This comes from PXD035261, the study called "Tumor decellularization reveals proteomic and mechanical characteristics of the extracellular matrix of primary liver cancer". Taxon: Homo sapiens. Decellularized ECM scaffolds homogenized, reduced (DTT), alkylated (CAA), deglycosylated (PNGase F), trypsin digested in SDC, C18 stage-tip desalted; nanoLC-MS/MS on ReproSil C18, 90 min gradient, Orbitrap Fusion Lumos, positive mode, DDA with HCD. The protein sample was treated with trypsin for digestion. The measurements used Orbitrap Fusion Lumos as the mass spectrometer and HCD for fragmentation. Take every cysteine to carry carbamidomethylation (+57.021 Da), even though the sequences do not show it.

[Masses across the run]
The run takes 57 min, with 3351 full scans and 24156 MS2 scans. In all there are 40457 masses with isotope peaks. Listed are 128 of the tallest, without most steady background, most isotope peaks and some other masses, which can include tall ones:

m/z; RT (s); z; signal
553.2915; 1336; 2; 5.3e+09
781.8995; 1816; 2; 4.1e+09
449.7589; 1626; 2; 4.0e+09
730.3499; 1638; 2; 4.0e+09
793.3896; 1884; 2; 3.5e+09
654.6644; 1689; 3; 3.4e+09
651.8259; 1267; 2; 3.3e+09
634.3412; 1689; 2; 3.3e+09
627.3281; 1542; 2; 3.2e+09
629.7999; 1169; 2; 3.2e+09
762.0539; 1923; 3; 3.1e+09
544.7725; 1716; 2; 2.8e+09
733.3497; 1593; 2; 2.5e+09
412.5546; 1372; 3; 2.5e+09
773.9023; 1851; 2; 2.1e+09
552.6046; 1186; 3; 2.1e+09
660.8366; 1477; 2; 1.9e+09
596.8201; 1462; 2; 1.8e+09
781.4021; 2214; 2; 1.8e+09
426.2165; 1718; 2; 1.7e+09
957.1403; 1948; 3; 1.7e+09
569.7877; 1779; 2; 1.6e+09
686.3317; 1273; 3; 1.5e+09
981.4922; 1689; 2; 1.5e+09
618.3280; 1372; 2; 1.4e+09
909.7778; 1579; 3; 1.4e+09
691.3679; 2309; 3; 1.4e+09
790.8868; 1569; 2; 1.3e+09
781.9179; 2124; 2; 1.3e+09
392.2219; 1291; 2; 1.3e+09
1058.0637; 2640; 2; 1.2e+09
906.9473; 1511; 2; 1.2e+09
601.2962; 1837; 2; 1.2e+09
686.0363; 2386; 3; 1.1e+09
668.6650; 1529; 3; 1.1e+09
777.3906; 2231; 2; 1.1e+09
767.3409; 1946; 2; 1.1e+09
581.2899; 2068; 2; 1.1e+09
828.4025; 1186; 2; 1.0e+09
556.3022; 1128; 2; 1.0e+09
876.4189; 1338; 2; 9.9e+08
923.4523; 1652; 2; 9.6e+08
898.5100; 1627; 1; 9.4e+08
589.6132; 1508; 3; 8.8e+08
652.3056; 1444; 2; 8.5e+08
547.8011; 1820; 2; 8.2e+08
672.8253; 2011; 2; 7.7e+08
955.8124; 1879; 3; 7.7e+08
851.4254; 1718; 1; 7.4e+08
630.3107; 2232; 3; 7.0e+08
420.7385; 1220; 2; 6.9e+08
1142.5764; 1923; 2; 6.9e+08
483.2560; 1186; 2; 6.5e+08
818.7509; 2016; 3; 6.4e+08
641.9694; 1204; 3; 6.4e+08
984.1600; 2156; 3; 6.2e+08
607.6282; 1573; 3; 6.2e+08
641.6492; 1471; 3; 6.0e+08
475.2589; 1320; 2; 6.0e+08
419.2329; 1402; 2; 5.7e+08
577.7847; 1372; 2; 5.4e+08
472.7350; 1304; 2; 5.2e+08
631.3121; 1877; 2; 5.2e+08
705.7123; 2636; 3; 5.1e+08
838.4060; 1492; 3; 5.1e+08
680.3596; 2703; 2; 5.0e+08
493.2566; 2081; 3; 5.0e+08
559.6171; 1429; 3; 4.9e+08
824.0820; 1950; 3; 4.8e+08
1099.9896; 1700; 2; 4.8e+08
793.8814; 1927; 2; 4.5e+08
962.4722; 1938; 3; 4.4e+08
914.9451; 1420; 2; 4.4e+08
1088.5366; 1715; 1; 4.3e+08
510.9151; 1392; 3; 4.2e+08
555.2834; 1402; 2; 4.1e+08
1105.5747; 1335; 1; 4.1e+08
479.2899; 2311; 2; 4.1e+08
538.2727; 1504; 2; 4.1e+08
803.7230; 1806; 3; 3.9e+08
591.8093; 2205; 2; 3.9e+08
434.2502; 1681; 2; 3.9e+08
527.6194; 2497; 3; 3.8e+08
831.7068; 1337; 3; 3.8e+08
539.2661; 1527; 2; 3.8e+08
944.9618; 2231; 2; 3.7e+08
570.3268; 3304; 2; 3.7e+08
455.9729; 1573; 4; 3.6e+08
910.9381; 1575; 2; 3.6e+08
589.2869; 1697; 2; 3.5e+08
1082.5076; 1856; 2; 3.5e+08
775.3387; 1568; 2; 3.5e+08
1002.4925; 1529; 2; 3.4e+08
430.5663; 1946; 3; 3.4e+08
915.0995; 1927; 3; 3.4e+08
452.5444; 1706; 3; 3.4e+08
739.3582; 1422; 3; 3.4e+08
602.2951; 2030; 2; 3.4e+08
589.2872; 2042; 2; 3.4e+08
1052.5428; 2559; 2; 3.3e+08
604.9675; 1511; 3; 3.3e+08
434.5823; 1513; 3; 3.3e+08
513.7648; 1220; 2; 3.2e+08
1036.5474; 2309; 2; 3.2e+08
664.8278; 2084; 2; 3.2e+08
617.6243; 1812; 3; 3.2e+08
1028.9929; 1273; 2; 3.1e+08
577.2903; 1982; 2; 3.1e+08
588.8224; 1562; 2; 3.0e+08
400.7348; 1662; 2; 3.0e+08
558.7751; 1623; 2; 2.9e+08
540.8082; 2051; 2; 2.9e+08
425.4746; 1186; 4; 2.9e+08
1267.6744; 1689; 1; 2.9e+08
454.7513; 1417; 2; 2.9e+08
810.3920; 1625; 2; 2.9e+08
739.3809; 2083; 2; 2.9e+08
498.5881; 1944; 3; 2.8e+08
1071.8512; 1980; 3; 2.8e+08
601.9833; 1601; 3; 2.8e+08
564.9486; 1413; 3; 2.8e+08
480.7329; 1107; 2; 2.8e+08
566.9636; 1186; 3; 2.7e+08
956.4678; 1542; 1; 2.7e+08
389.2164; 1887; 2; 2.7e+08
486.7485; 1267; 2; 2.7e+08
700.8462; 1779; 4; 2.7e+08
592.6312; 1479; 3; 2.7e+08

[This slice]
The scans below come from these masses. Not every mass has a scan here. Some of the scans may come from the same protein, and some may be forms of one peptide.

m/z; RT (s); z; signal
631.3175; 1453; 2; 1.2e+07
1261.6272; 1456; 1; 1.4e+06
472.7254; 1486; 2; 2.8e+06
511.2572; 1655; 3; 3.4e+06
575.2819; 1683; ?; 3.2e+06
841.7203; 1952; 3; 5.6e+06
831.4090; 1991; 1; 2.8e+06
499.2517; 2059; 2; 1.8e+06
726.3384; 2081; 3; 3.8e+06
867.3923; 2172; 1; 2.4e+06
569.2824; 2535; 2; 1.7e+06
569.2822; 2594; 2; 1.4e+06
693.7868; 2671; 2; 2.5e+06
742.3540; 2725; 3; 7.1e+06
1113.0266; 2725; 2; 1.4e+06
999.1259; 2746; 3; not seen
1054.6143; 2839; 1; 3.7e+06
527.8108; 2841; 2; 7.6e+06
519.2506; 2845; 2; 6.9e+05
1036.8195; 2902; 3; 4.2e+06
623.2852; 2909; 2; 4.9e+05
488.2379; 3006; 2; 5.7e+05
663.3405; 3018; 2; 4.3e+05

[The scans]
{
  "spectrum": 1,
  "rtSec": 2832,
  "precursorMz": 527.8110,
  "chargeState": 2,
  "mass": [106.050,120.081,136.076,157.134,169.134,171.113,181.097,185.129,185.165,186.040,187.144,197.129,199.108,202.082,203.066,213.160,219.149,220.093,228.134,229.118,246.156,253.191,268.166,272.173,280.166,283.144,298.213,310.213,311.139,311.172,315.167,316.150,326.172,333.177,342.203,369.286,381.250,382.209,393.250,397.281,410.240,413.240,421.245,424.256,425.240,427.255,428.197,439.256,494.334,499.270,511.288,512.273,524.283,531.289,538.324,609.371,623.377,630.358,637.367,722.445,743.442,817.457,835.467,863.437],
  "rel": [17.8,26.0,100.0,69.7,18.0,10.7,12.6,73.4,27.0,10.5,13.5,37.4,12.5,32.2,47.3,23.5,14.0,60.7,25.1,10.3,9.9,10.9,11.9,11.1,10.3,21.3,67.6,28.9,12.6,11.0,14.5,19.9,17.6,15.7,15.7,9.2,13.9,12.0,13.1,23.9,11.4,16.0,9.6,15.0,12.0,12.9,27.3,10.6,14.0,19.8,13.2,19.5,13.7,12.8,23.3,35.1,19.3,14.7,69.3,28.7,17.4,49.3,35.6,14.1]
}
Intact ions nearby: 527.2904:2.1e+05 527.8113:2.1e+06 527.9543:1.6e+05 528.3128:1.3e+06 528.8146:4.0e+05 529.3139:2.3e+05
Putative peptide: ALLVEPVINS
Est. probability: 0.99
Peak assignments: 106.050 [y1] | 220.093 [y2] | 333.177 [y3] | 185.129 [b2] | 298.213 [b3] | 397.281 [b4] | 623.377 [b6] | 722.445 [b7] | 202.082 [y2-18] | 203.066 [y2-17] | 315.167 [y3-18] | 316.150 [y3-17] | 511.288 [y5-18] | 512.273 [y5-17] | 157.134 [a2] | 369.286 [a4] | 310.213 [internal PVI] | 326.172 [internal VEP] | 342.203 [internal LVE] | 424.256 [internal PVIN] | 425.240 [internal VEPV] | 439.256 [internal LVEP]

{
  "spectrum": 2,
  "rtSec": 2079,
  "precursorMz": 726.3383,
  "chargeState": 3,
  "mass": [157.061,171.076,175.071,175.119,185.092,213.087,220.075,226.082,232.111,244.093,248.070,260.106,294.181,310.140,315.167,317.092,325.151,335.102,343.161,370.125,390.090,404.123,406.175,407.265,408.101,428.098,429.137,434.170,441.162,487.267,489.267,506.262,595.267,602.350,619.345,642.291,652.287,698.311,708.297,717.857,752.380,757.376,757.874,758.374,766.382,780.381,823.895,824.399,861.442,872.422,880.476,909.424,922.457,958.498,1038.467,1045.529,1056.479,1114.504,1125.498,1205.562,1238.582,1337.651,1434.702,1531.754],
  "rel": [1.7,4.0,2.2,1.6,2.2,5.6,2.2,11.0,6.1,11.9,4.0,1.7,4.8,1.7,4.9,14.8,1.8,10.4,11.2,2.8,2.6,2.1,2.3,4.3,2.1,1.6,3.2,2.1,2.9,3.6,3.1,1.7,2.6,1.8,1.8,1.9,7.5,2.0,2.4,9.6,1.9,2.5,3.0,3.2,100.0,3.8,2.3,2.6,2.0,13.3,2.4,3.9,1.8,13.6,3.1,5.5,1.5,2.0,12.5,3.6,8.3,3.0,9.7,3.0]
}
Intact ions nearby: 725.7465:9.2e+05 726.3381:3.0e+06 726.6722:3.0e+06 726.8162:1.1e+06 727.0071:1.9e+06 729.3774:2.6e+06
Putative peptide: SSCVPDPPVISEEKGPCYR
Est. probability: 0.99
Peak assignments: 175.119 [y1] | 595.267 [y4] | 652.287 [y5] | 780.381 [y6] | 909.424 [y7] | 1038.467 [y8] | 1125.498 [y9] | 1238.582 [y10] | 1337.651 [y11] | 1434.702 [y12] | 717.857 [y12^2] | 1531.754 [y13] | 766.382 [y13^2] | 823.895 [y14^2] | 872.422 [y15^2] | 175.071 [b2] | 335.102 [b3] | 434.170 [b4] | 757.376 [y13-18^2] | 757.874 [y13-17^2] | 157.061 [b2-18] | 317.092 [b3-18] | 406.175 [a4] | 185.092 [internal PD-28] | 213.087 [internal PD] | 220.075 [internal SC-28] | 232.111 [internal CV-28] | 248.070 [internal SC] | 260.106 [internal CV] | 294.181 [internal PPV] | 310.140 [internal PDP] | 315.167 [internal EKG] | 407.265 [internal PPVI] | 506.262 [internal PDPPV] | 619.345 [internal PDPPVI] | 758.374 [y13-17^2 M+1] | 824.399 [y14^2 M+1]

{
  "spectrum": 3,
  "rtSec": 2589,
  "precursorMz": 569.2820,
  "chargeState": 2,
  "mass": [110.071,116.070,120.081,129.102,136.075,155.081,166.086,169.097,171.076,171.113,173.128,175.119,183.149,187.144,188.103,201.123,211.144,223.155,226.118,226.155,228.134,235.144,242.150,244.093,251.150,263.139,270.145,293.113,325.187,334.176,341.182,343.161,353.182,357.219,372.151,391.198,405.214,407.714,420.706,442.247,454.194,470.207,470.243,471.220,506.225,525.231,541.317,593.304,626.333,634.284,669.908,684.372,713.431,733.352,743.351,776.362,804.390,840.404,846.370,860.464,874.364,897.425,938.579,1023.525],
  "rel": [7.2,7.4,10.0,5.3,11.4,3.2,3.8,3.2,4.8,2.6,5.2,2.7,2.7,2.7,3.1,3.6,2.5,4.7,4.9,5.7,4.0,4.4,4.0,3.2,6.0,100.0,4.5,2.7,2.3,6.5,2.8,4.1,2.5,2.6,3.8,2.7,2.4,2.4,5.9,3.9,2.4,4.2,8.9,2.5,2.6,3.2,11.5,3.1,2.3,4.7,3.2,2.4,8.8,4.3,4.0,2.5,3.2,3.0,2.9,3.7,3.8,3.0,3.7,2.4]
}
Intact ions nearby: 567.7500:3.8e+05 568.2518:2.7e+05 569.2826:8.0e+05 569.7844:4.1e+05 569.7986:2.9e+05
Putative peptide: YVQDQVAAPF
Est. probability: 0.99
Peak assignments: 166.086 [y1] | 334.176 [y3] | 405.214 [y4] | 263.139 [b2] | 391.198 [b3] | 506.225 [b4] | 634.284 [b5] | 733.352 [b6] | 804.390 [b7] | 235.144 [a2] | 169.097 [internal AP] | 171.113 [internal VA] | 228.134 [internal VQ] | 242.150 [internal VAA] | 244.093 [internal QD] | 343.161 [internal VQD] | 372.151 [internal QDQ] | 471.220 [internal VQDQ] | 120.081 [imm. F] | 136.075 [imm. Y]

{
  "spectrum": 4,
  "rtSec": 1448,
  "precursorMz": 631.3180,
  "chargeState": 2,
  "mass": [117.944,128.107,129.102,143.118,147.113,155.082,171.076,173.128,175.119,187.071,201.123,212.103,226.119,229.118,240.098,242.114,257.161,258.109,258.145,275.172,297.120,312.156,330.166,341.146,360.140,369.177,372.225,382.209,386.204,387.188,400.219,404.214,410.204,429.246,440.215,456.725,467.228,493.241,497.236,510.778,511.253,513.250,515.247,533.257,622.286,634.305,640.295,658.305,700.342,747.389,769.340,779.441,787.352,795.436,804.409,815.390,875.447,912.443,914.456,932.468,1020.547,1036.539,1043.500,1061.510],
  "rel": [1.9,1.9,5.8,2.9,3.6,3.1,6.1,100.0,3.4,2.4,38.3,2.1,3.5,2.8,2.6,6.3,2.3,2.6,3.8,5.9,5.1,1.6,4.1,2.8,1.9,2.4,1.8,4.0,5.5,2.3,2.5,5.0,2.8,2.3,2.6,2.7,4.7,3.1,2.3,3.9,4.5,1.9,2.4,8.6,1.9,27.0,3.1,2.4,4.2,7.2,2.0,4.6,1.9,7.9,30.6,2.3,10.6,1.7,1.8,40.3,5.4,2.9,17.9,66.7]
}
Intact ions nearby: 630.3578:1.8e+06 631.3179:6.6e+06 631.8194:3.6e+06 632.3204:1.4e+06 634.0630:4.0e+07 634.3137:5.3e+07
Putative peptide: TVEGAGLTEEQK
Est. probability: 0.99
Peak assignments: 147.113 [y1] | 275.172 [y2] | 404.214 [y3] | 533.257 [y4] | 634.305 [y5] | 747.389 [y6] | 804.409 [y7] | 875.447 [y8] | 932.468 [y9] | 1061.510 [y10] | 201.123 [b2] | 330.166 [b3] | 387.188 [b4] | 515.247 [b6] | 129.102 [y1-18] | 257.161 [y2-18] | 258.145 [y2-17] | 386.204 [y3-18] | 914.456 [y9-18] | 1043.500 [y10-18] | 312.156 [b3-18] | 369.177 [b4-18] | 440.215 [b5-18] | 497.236 [b6-18] | 173.128 [a2] | 187.071 [internal EG] | 229.118 [internal VE] | 240.098 [internal EQ-18] | 258.109 [internal EQ] | 360.140 [internal TEE]

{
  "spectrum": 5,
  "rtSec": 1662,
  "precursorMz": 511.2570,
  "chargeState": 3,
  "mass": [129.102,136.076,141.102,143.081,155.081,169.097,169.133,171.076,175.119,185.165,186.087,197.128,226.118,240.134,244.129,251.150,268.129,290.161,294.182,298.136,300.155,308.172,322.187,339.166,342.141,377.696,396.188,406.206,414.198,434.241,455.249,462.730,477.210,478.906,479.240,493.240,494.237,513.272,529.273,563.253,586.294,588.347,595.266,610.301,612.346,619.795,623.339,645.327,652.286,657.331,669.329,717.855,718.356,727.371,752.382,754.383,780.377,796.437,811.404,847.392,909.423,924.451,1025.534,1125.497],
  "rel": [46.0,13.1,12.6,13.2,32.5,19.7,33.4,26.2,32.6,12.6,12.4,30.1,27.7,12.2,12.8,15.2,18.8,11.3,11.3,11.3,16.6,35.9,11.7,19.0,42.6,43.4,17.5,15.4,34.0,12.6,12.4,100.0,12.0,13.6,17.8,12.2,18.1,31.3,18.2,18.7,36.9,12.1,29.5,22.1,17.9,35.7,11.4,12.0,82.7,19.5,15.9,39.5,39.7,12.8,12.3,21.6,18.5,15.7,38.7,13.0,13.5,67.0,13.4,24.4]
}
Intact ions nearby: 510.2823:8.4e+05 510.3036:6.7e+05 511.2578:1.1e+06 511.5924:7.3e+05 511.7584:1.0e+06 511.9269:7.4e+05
Against scan 2, this peptide measures about 645.24 Da lighter. Recurring here: that scan's y1, y4, y5, y6, y7, y9 and y12^2.
Putative peptide: PPVISEEKGPCYR
Est. probability: 0.99
Peak assignments: 175.119 [y1] | 595.266 [y4] | 298.136 [y4^2] | 652.286 [y5] | 780.377 [y6] | 909.423 [y7] | 1125.497 [y9] | 563.253 [y9^2] | 619.795 [y10^2] | 669.329 [y11^2] | 717.855 [y12^2] | 478.906 [y12^3] | 294.182 [b3] | 623.339 [b6] | 752.382 [b7] | 136.076 [imm. Y] | 479.240 [y12^3 M+1] | 718.356 [y12^2 M+1]

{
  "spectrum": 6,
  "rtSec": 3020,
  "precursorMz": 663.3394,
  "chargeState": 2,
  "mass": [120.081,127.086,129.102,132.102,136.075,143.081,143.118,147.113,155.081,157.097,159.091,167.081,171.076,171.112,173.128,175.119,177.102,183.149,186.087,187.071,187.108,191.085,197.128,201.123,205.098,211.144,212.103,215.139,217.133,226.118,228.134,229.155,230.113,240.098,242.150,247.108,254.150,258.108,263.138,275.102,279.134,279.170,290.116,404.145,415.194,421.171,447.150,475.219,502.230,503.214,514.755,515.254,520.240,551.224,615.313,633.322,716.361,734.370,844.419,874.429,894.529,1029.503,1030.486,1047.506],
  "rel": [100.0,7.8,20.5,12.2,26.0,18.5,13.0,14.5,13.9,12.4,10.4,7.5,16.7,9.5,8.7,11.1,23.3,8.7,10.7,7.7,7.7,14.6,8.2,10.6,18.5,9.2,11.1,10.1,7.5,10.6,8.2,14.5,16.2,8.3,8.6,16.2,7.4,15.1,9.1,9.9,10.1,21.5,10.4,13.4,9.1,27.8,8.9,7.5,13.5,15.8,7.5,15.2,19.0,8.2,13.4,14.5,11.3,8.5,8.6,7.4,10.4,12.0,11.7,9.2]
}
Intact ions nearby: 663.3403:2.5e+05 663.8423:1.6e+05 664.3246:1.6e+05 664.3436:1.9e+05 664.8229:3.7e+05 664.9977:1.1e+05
Putative peptide: QEYVLTQQGFI
Est. probability: 0.99
Peak assignments: 132.102 [y1] | 279.170 [y2] | 258.108 [b2] | 421.171 [b3] | 520.240 [b4] | 633.322 [b5] | 734.370 [b6] | 1047.506 [b9] | 240.098 [b2-18] | 404.145 [b3-17] | 502.230 [b4-18] | 503.214 [b4-17] | 615.313 [b5-18] | 716.361 [b6-18] | 844.419 [b7-18] | 1029.503 [b9-18] | 1030.486 [b9-17] | 230.113 [a2] | 177.102 [internal GF-28] | 186.087 [internal QG] | 197.128 [internal LT-18] | 205.098 [internal GF] | 215.139 [internal LT] | 263.138 [internal YV] | 415.194 [internal TQQG] | 120.081 [imm. F] | 136.075 [imm. Y]

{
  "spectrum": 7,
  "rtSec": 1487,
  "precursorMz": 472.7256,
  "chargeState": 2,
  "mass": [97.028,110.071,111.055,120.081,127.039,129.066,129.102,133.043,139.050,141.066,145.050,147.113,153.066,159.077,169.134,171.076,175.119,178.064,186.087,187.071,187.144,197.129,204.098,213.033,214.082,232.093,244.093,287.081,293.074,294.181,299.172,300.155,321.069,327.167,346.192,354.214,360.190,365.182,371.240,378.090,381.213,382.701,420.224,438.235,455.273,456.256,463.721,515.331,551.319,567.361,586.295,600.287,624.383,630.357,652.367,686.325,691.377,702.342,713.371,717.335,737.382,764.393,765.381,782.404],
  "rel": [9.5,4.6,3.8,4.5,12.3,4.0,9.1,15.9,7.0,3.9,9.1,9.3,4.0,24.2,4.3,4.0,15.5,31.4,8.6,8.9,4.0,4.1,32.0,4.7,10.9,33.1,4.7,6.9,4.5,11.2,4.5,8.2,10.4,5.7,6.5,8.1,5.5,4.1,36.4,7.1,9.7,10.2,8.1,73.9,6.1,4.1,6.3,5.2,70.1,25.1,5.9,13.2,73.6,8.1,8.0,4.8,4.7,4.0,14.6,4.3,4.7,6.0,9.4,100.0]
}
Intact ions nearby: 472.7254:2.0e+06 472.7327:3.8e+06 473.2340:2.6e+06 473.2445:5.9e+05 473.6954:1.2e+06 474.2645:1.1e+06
Putative peptide: CCGPVPVR
Est. probability: 0.90
Peak assignments: 175.119 [y1] | 371.240 [y3] | 567.361 [y5] | 624.383 [y6] | 321.069 [b2] | 378.090 [b3] | 354.214 [y3-17] | 133.043 [a1] | 293.074 [a2] | 463.721 [parent-18^2] | 294.181 [internal PVP]

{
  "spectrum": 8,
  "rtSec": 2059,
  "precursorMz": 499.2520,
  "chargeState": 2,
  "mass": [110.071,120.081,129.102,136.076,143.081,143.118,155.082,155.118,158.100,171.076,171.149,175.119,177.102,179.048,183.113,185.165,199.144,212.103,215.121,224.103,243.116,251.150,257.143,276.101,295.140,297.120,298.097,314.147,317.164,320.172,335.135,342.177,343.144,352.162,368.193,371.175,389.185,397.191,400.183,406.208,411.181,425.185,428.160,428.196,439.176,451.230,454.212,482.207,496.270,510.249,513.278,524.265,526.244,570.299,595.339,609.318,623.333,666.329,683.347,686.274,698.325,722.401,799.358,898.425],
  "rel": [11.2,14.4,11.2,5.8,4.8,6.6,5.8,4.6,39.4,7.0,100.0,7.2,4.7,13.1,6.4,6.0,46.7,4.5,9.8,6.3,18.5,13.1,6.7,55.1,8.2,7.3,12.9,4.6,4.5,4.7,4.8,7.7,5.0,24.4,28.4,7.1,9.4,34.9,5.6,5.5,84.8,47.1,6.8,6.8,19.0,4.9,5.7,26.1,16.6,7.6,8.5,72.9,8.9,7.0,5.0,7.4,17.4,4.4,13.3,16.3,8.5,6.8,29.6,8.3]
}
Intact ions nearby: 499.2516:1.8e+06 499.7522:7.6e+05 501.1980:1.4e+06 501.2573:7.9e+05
Putative peptide: VVICHLPC
Est. probability: 0.99
Peak assignments: 179.048 [y1] | 276.101 [y2] | 389.185 [y3] | 526.244 [y4] | 686.274 [y5] | 799.358 [y6] | 400.183 [y6^2] | 898.425 [y7] | 199.144 [b2] | 609.318 [b5] | 722.401 [b6] | 371.175 [y3-18] | 171.149 [a2] | 411.181 [internal ICH] | 510.249 [internal VICH] | 524.265 [internal ICHL] | 110.071 [imm. H]

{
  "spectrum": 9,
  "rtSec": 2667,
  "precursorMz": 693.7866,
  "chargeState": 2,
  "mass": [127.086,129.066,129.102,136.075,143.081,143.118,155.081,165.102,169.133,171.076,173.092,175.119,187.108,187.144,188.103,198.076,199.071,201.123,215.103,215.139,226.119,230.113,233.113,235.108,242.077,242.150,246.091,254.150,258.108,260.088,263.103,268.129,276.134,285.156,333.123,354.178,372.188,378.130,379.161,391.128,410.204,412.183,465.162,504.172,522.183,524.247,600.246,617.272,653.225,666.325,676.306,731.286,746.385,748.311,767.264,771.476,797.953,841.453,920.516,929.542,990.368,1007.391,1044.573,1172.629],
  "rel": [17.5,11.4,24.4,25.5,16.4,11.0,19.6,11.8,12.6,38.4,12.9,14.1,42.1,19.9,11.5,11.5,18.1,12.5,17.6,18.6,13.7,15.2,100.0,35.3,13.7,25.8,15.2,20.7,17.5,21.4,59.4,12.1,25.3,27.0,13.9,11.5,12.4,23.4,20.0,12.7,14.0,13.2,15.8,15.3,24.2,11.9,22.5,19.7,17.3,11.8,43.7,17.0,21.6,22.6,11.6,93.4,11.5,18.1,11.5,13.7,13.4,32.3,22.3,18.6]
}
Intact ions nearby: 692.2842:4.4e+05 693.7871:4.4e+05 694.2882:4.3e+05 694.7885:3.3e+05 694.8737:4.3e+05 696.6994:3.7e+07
Putative peptide: VGQSMNMGSDFDV
Est. probability: 0.99
Peak assignments: 233.113 [y2] | 285.156 [b3] | 372.188 [b4] | 617.272 [b6] | 748.311 [b7] | 1007.391 [b10] | 215.103 [y2-18] | 268.129 [b3-17] | 354.178 [b4-18] | 600.246 [b6-17] | 731.286 [b7-17] | 990.368 [b10-17] | 129.102 [a2] | 242.077 [internal GSD-18] | 260.088 [internal GSD] | 333.123 [internal SMN] | 378.130 [internal DFD] | 391.128 [internal MGSD] | 465.162 [internal SDFD]

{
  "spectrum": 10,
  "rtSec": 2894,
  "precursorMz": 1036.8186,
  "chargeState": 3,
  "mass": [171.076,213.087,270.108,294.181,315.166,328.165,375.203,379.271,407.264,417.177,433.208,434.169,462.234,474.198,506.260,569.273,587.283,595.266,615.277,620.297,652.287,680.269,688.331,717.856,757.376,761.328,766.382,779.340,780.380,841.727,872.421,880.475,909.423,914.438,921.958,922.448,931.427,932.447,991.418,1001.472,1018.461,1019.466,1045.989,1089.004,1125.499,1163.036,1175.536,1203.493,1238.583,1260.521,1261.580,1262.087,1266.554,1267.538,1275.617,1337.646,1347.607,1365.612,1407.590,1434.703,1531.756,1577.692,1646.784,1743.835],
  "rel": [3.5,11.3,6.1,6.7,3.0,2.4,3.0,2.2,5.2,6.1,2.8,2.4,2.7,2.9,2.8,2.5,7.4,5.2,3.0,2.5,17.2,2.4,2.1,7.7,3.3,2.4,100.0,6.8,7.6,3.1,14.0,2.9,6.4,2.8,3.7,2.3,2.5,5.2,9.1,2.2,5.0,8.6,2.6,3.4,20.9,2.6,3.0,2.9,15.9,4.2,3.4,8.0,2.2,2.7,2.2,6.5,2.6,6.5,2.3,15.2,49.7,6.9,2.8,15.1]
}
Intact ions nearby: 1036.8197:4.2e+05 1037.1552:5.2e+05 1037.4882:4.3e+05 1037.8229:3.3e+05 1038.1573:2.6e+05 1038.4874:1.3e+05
Compared with scan 2, the neutral mass is about 931.44 Da heavier. The peaks in common include scan 2's y9, y10, y11, y12, y12^2, y13, y13^2 and y15^2. Shifted by that mass: that scan's b3 to 1266.554 (b12 here), b4 to 1365.612 (b13 here).
Putative peptide: IGFGPDPTFSSCVPDPPVISEEKGPCYR
Est. probability: 0.99
Peak assignments: 595.266 [y4] | 652.287 [y5] | 780.380 [y6] | 909.423 [y7] | 1125.499 [y9] | 1238.583 [y10] | 1337.646 [y11] | 1434.703 [y12] | 717.856 [y12^2] | 1531.756 [y13] | 766.382 [y13^2] | 1646.784 [y14] | 1743.835 [y15] | 872.421 [y15^2] | 921.958 [y16^2] | 1089.004 [y19^2] | 1261.580 [y22^2] | 375.203 [b4] | 587.283 [b6] | 932.447 [b9] | 1266.554 [b12] | 1365.612 [b13] | 1577.692 [b15] | 757.376 [y13-18^2] | 569.273 [b6-18] | 914.438 [b9-18] | 1001.472 [b10-18] | 1347.607 [b13-18] | 213.087 [internal PD] | 270.108 [internal GPD] | 294.181 [internal PPV] | 315.166 [internal EKG] | 407.264 [internal PPVI] | 417.177 [internal FGPD] | 433.208 [internal PTFS] | 434.169 [internal SSCV] | 506.260 [internal PDPPV] | 680.269 [internal PTFSSC] | 1262.087 [y22^2 M+1]

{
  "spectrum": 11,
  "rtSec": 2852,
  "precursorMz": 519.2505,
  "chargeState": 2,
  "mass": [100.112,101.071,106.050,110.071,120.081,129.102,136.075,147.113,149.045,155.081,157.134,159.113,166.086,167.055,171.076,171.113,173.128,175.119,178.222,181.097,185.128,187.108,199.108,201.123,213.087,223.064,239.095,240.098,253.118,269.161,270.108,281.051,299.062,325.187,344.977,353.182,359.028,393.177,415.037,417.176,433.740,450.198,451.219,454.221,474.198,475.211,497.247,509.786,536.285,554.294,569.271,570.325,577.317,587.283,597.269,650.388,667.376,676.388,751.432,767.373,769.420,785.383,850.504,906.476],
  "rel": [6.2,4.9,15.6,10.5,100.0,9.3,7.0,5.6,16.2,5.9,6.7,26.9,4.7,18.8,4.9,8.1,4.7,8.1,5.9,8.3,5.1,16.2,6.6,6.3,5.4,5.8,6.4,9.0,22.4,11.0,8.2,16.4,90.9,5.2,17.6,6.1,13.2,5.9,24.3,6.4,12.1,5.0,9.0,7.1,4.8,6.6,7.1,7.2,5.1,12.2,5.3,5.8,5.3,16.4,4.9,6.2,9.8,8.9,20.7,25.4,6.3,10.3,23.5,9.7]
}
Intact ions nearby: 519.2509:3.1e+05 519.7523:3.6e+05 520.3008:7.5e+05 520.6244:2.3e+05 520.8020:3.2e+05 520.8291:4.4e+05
Putative peptide: IGFGPDPTFS
Est. probability: 0.60
Peak assignments: 106.050 [y1] | 253.118 [y2] | 451.219 [y4] | 171.113 [b2] | 587.283 [b6] | 785.383 [b8] | 569.271 [b6-18] | 767.373 [b8-18] | 270.108 [internal GPD] | 417.176 [internal FGPD] | 120.081 [imm. F]

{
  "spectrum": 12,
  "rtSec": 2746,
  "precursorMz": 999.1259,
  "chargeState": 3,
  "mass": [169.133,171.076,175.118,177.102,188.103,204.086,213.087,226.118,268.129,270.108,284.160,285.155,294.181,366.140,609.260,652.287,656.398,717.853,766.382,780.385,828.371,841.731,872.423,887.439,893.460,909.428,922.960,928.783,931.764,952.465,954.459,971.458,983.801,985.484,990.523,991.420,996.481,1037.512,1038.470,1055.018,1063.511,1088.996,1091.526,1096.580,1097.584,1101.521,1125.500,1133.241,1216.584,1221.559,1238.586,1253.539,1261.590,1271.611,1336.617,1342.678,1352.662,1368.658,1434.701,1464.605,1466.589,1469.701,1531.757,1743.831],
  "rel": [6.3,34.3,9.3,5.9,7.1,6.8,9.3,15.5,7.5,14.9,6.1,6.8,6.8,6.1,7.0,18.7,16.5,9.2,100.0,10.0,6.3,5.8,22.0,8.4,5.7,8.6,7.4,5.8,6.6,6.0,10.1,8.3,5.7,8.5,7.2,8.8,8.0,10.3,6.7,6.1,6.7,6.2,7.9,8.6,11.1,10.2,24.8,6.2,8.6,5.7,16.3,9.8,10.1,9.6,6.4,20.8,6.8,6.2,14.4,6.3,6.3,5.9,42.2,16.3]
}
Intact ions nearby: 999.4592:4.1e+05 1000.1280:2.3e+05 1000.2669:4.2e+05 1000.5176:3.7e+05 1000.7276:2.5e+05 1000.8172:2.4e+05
Against scan 10, the neutral mass is about 113.08 Da lighter. Recurring here: that scan's y12, y12^2, y13, y13^2, y15, y15^2, y19^2 and y22^2. Shifted by that mass: that scan's b15 to 1464.605 (b14 here).
Putative peptide: GFGPDPTFSSCVPDPPVISEEKGPCYR
Est. probability: 0.99
Peak assignments: 175.118 [y1] | 652.287 [y5] | 780.385 [y6] | 909.428 [y7] | 1038.470 [y8] | 1125.500 [y9] | 1238.586 [y10] | 1434.701 [y12] | 717.853 [y12^2] | 1531.757 [y13] | 766.382 [y13^2] | 1743.831 [y15] | 872.423 [y15^2] | 1088.996 [y19^2] | 1261.590 [y22^2] | 1464.605 [b14] | 1221.559 [y10-17] | 177.102 [a2] | 213.087 [internal PD] | 270.108 [internal GPD] | 294.181 [internal PPV]

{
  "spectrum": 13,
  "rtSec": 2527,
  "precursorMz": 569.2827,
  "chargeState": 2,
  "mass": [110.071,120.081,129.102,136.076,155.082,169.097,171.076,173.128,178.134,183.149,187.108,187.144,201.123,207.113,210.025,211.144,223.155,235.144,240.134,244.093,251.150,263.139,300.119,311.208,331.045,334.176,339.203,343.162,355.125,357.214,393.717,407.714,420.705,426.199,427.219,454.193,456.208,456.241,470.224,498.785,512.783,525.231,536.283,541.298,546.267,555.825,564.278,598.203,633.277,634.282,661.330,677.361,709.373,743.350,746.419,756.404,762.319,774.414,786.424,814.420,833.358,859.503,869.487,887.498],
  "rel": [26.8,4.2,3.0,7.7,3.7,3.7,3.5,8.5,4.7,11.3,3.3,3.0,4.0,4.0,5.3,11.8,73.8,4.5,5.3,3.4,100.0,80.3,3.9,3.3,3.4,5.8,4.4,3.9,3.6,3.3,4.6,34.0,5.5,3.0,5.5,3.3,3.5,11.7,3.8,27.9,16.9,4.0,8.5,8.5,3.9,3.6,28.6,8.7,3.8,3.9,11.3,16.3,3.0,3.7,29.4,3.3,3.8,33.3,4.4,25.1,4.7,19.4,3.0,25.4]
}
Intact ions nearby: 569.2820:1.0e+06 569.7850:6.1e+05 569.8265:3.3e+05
Putative peptide: YVQDQVAAPF
Est. probability: 0.35
Peak assignments: 334.176 [y3] | 263.139 [b2] | 634.282 [b5] | 235.144 [a2] | 120.081 [imm. F] | 136.076 [imm. Y]

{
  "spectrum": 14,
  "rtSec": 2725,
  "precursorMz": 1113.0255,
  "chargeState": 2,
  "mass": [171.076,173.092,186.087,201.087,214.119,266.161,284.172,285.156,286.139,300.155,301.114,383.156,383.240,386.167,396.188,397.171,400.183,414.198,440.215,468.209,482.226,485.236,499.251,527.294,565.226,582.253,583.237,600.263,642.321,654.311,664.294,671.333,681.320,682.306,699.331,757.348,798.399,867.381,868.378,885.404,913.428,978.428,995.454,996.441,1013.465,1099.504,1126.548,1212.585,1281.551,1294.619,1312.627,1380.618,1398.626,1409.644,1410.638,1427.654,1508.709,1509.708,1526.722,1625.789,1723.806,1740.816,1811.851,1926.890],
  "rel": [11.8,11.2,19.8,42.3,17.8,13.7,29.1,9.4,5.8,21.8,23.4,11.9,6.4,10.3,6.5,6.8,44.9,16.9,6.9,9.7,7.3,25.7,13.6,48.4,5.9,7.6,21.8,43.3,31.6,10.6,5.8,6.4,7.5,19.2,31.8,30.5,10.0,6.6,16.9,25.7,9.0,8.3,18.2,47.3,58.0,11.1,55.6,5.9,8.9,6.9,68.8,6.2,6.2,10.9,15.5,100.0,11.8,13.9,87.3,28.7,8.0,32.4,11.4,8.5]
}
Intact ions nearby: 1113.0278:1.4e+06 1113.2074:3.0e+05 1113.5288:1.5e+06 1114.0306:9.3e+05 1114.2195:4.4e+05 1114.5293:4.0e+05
Putative peptide: AEVNADVVDWIQQDDGSVHK
Est. probability: 0.99
Peak assignments: 284.172 [y2] | 383.240 [y3] | 527.294 [y5] | 642.321 [y6] | 757.348 [y7] | 885.404 [y8] | 1013.465 [y9] | 1126.548 [y10] | 1312.627 [y11] | 1427.654 [y12] | 1526.722 [y13] | 1625.789 [y14] | 1740.816 [y15] | 1811.851 [y16] | 201.087 [b2] | 300.155 [b3] | 414.198 [b4] | 485.236 [b5] | 600.263 [b6] | 699.331 [b7] | 798.399 [b8] | 913.428 [b9] | 1099.504 [b10] | 1212.585 [b11] | 266.161 [y2-18] | 868.378 [y8-17] | 995.454 [y9-18] | 996.441 [y9-17] | 1294.619 [y11-18] | 1409.644 [y12-18] | 1410.638 [y12-17] | 1508.709 [y13-18] | 1509.708 [y13-17] | 1723.806 [y15-17] | 396.188 [b4-18] | 397.171 [b4-17] | 468.209 [b5-17] | 582.253 [b6-18] | 583.237 [b6-17] | 681.320 [b7-18] | 682.306 [b7-17] | 173.092 [a2] | 671.333 [a7] | 186.087 [internal NA] | 214.119 [internal VN] | 285.156 [internal VNA] | 286.139 [internal ADV] | 301.114 [internal NAD] | 400.183 [internal VNAD]

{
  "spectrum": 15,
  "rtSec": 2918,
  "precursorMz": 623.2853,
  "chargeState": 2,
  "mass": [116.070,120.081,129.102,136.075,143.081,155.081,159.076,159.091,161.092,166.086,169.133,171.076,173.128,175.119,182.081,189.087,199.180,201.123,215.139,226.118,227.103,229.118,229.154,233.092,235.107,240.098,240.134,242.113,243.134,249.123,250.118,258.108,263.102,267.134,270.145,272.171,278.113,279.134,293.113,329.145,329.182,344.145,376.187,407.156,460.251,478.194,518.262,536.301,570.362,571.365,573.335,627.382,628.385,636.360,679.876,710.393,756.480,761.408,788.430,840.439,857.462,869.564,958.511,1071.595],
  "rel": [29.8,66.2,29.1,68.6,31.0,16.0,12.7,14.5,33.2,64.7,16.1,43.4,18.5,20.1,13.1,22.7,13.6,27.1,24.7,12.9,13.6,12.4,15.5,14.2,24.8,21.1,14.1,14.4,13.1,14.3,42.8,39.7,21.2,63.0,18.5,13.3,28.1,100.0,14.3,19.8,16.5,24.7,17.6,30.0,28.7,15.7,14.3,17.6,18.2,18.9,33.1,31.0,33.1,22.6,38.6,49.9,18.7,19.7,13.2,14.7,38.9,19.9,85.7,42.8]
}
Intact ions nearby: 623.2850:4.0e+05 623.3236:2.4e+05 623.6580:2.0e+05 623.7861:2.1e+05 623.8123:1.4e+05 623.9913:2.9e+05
Putative peptide: NYEASVDSLTF
Est. probability: 0.99
Peak assignments: 166.086 [y1] | 267.134 [y2] | 278.113 [b2] | 407.156 [b3] | 478.194 [b4] | 249.123 [y2-18] | 250.118 [a2] | 120.081 [imm. F] | 136.075 [imm. Y]

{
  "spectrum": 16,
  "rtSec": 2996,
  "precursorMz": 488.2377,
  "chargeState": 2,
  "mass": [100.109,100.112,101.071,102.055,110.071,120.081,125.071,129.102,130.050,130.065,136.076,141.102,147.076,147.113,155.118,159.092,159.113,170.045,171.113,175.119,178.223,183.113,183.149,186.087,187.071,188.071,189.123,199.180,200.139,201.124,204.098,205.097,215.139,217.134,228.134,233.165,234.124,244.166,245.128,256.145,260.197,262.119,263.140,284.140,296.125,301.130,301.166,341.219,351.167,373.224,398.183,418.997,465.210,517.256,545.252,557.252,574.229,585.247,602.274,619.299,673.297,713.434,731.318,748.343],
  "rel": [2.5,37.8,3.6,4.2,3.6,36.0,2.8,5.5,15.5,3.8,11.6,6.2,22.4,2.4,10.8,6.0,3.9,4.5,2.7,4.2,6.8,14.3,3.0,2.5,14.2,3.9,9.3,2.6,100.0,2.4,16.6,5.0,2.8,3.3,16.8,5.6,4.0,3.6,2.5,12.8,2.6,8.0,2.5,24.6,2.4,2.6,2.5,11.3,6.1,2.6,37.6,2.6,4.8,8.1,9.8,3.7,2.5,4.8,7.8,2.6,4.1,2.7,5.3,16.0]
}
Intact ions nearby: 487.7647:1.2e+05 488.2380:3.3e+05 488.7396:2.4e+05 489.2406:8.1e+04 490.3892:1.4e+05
Putative peptide: NIPWNFGQ
Est. probability: 0.98
Peak assignments: 147.076 [y1] | 204.098 [y2] | 351.167 [y3] | 465.210 [y4] | 748.343 [y6] | 228.134 [b2] | 130.050 [y1-17] | 186.087 [y2-18] | 187.071 [y2-17] | 731.318 [y6-17] | 200.139 [a2] | 205.097 [internal FG] | 234.124 [internal NF-28] | 256.145 [internal PW-28] | 262.119 [internal NF] | 284.140 [internal PW] | 301.130 [internal WN] | 398.183 [internal PWN] | 545.252 [internal PWNF] | 602.274 [internal PWNFG] | 101.071 [imm. Q] | 120.081 [imm. F] | 159.092 [imm. W]

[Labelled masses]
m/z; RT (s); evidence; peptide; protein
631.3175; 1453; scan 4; TVEGAGLTEEQK; TGM2
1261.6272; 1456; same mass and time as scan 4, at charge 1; TVEGAGLTEEQK; TGM2
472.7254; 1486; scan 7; CCGPVPVR; TGM2
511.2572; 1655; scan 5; PPVISEEKGPCYR; LTBP1
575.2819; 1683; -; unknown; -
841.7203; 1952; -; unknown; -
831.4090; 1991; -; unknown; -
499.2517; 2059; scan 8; VVICHLPC; LTBP1
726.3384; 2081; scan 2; SSCVPDPPVISEEKGPCYR; LTBP1
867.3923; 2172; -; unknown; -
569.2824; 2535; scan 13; YVQDQVAAPF (only a guess); LTBP1, if the peptide is right
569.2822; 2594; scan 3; YVQDQVAAPF; LTBP1
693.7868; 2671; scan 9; VGQSMNMGSDFDV; TGM2
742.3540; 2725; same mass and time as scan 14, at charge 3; AEVNADVVDWIQQDDGSVHK; TGM2
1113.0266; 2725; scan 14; AEVNADVVDWIQQDDGSVHK; TGM2
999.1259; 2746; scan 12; GFGPDPTFSSCVPDPPVISEEKGPCYR; LTBP1
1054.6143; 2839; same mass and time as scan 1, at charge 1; ALLVEPVINS; TGM2
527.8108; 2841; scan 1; ALLVEPVINS; TGM2
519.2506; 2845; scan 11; IGFGPDPTFS (uncertain); LTBP1, if the peptide is right
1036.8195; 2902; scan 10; IGFGPDPTFSSCVPDPPVISEEKGPCYR; LTBP1
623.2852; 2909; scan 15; NYEASVDSLTF; TGM2
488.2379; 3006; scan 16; NIPWNFGQ; TGM2
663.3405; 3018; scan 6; QEYVLTQQGFI; TGM2

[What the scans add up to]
- Scans 1, 4, 6, 7, 9, 14, 15 and 16: 8 peptides of Protein-glutamine gamma-glutamyltransferase 2 (TGM2, P21980). These scans cover residues 49-59, 157-167, 177-184, 370-377, 395-414, 479-491, 565-574 and 623-634 of its 687 residues.
- Scans 2, 3, 5, 8, 10 and 12: 6 peptides of Latent-transforming growth factor beta-binding protein 1 (LTBP1, Q14766). These scans cover residues 334-343, 400-407 and 654-681 of its 1721 residues. Scans 11 and 13 may belong here too.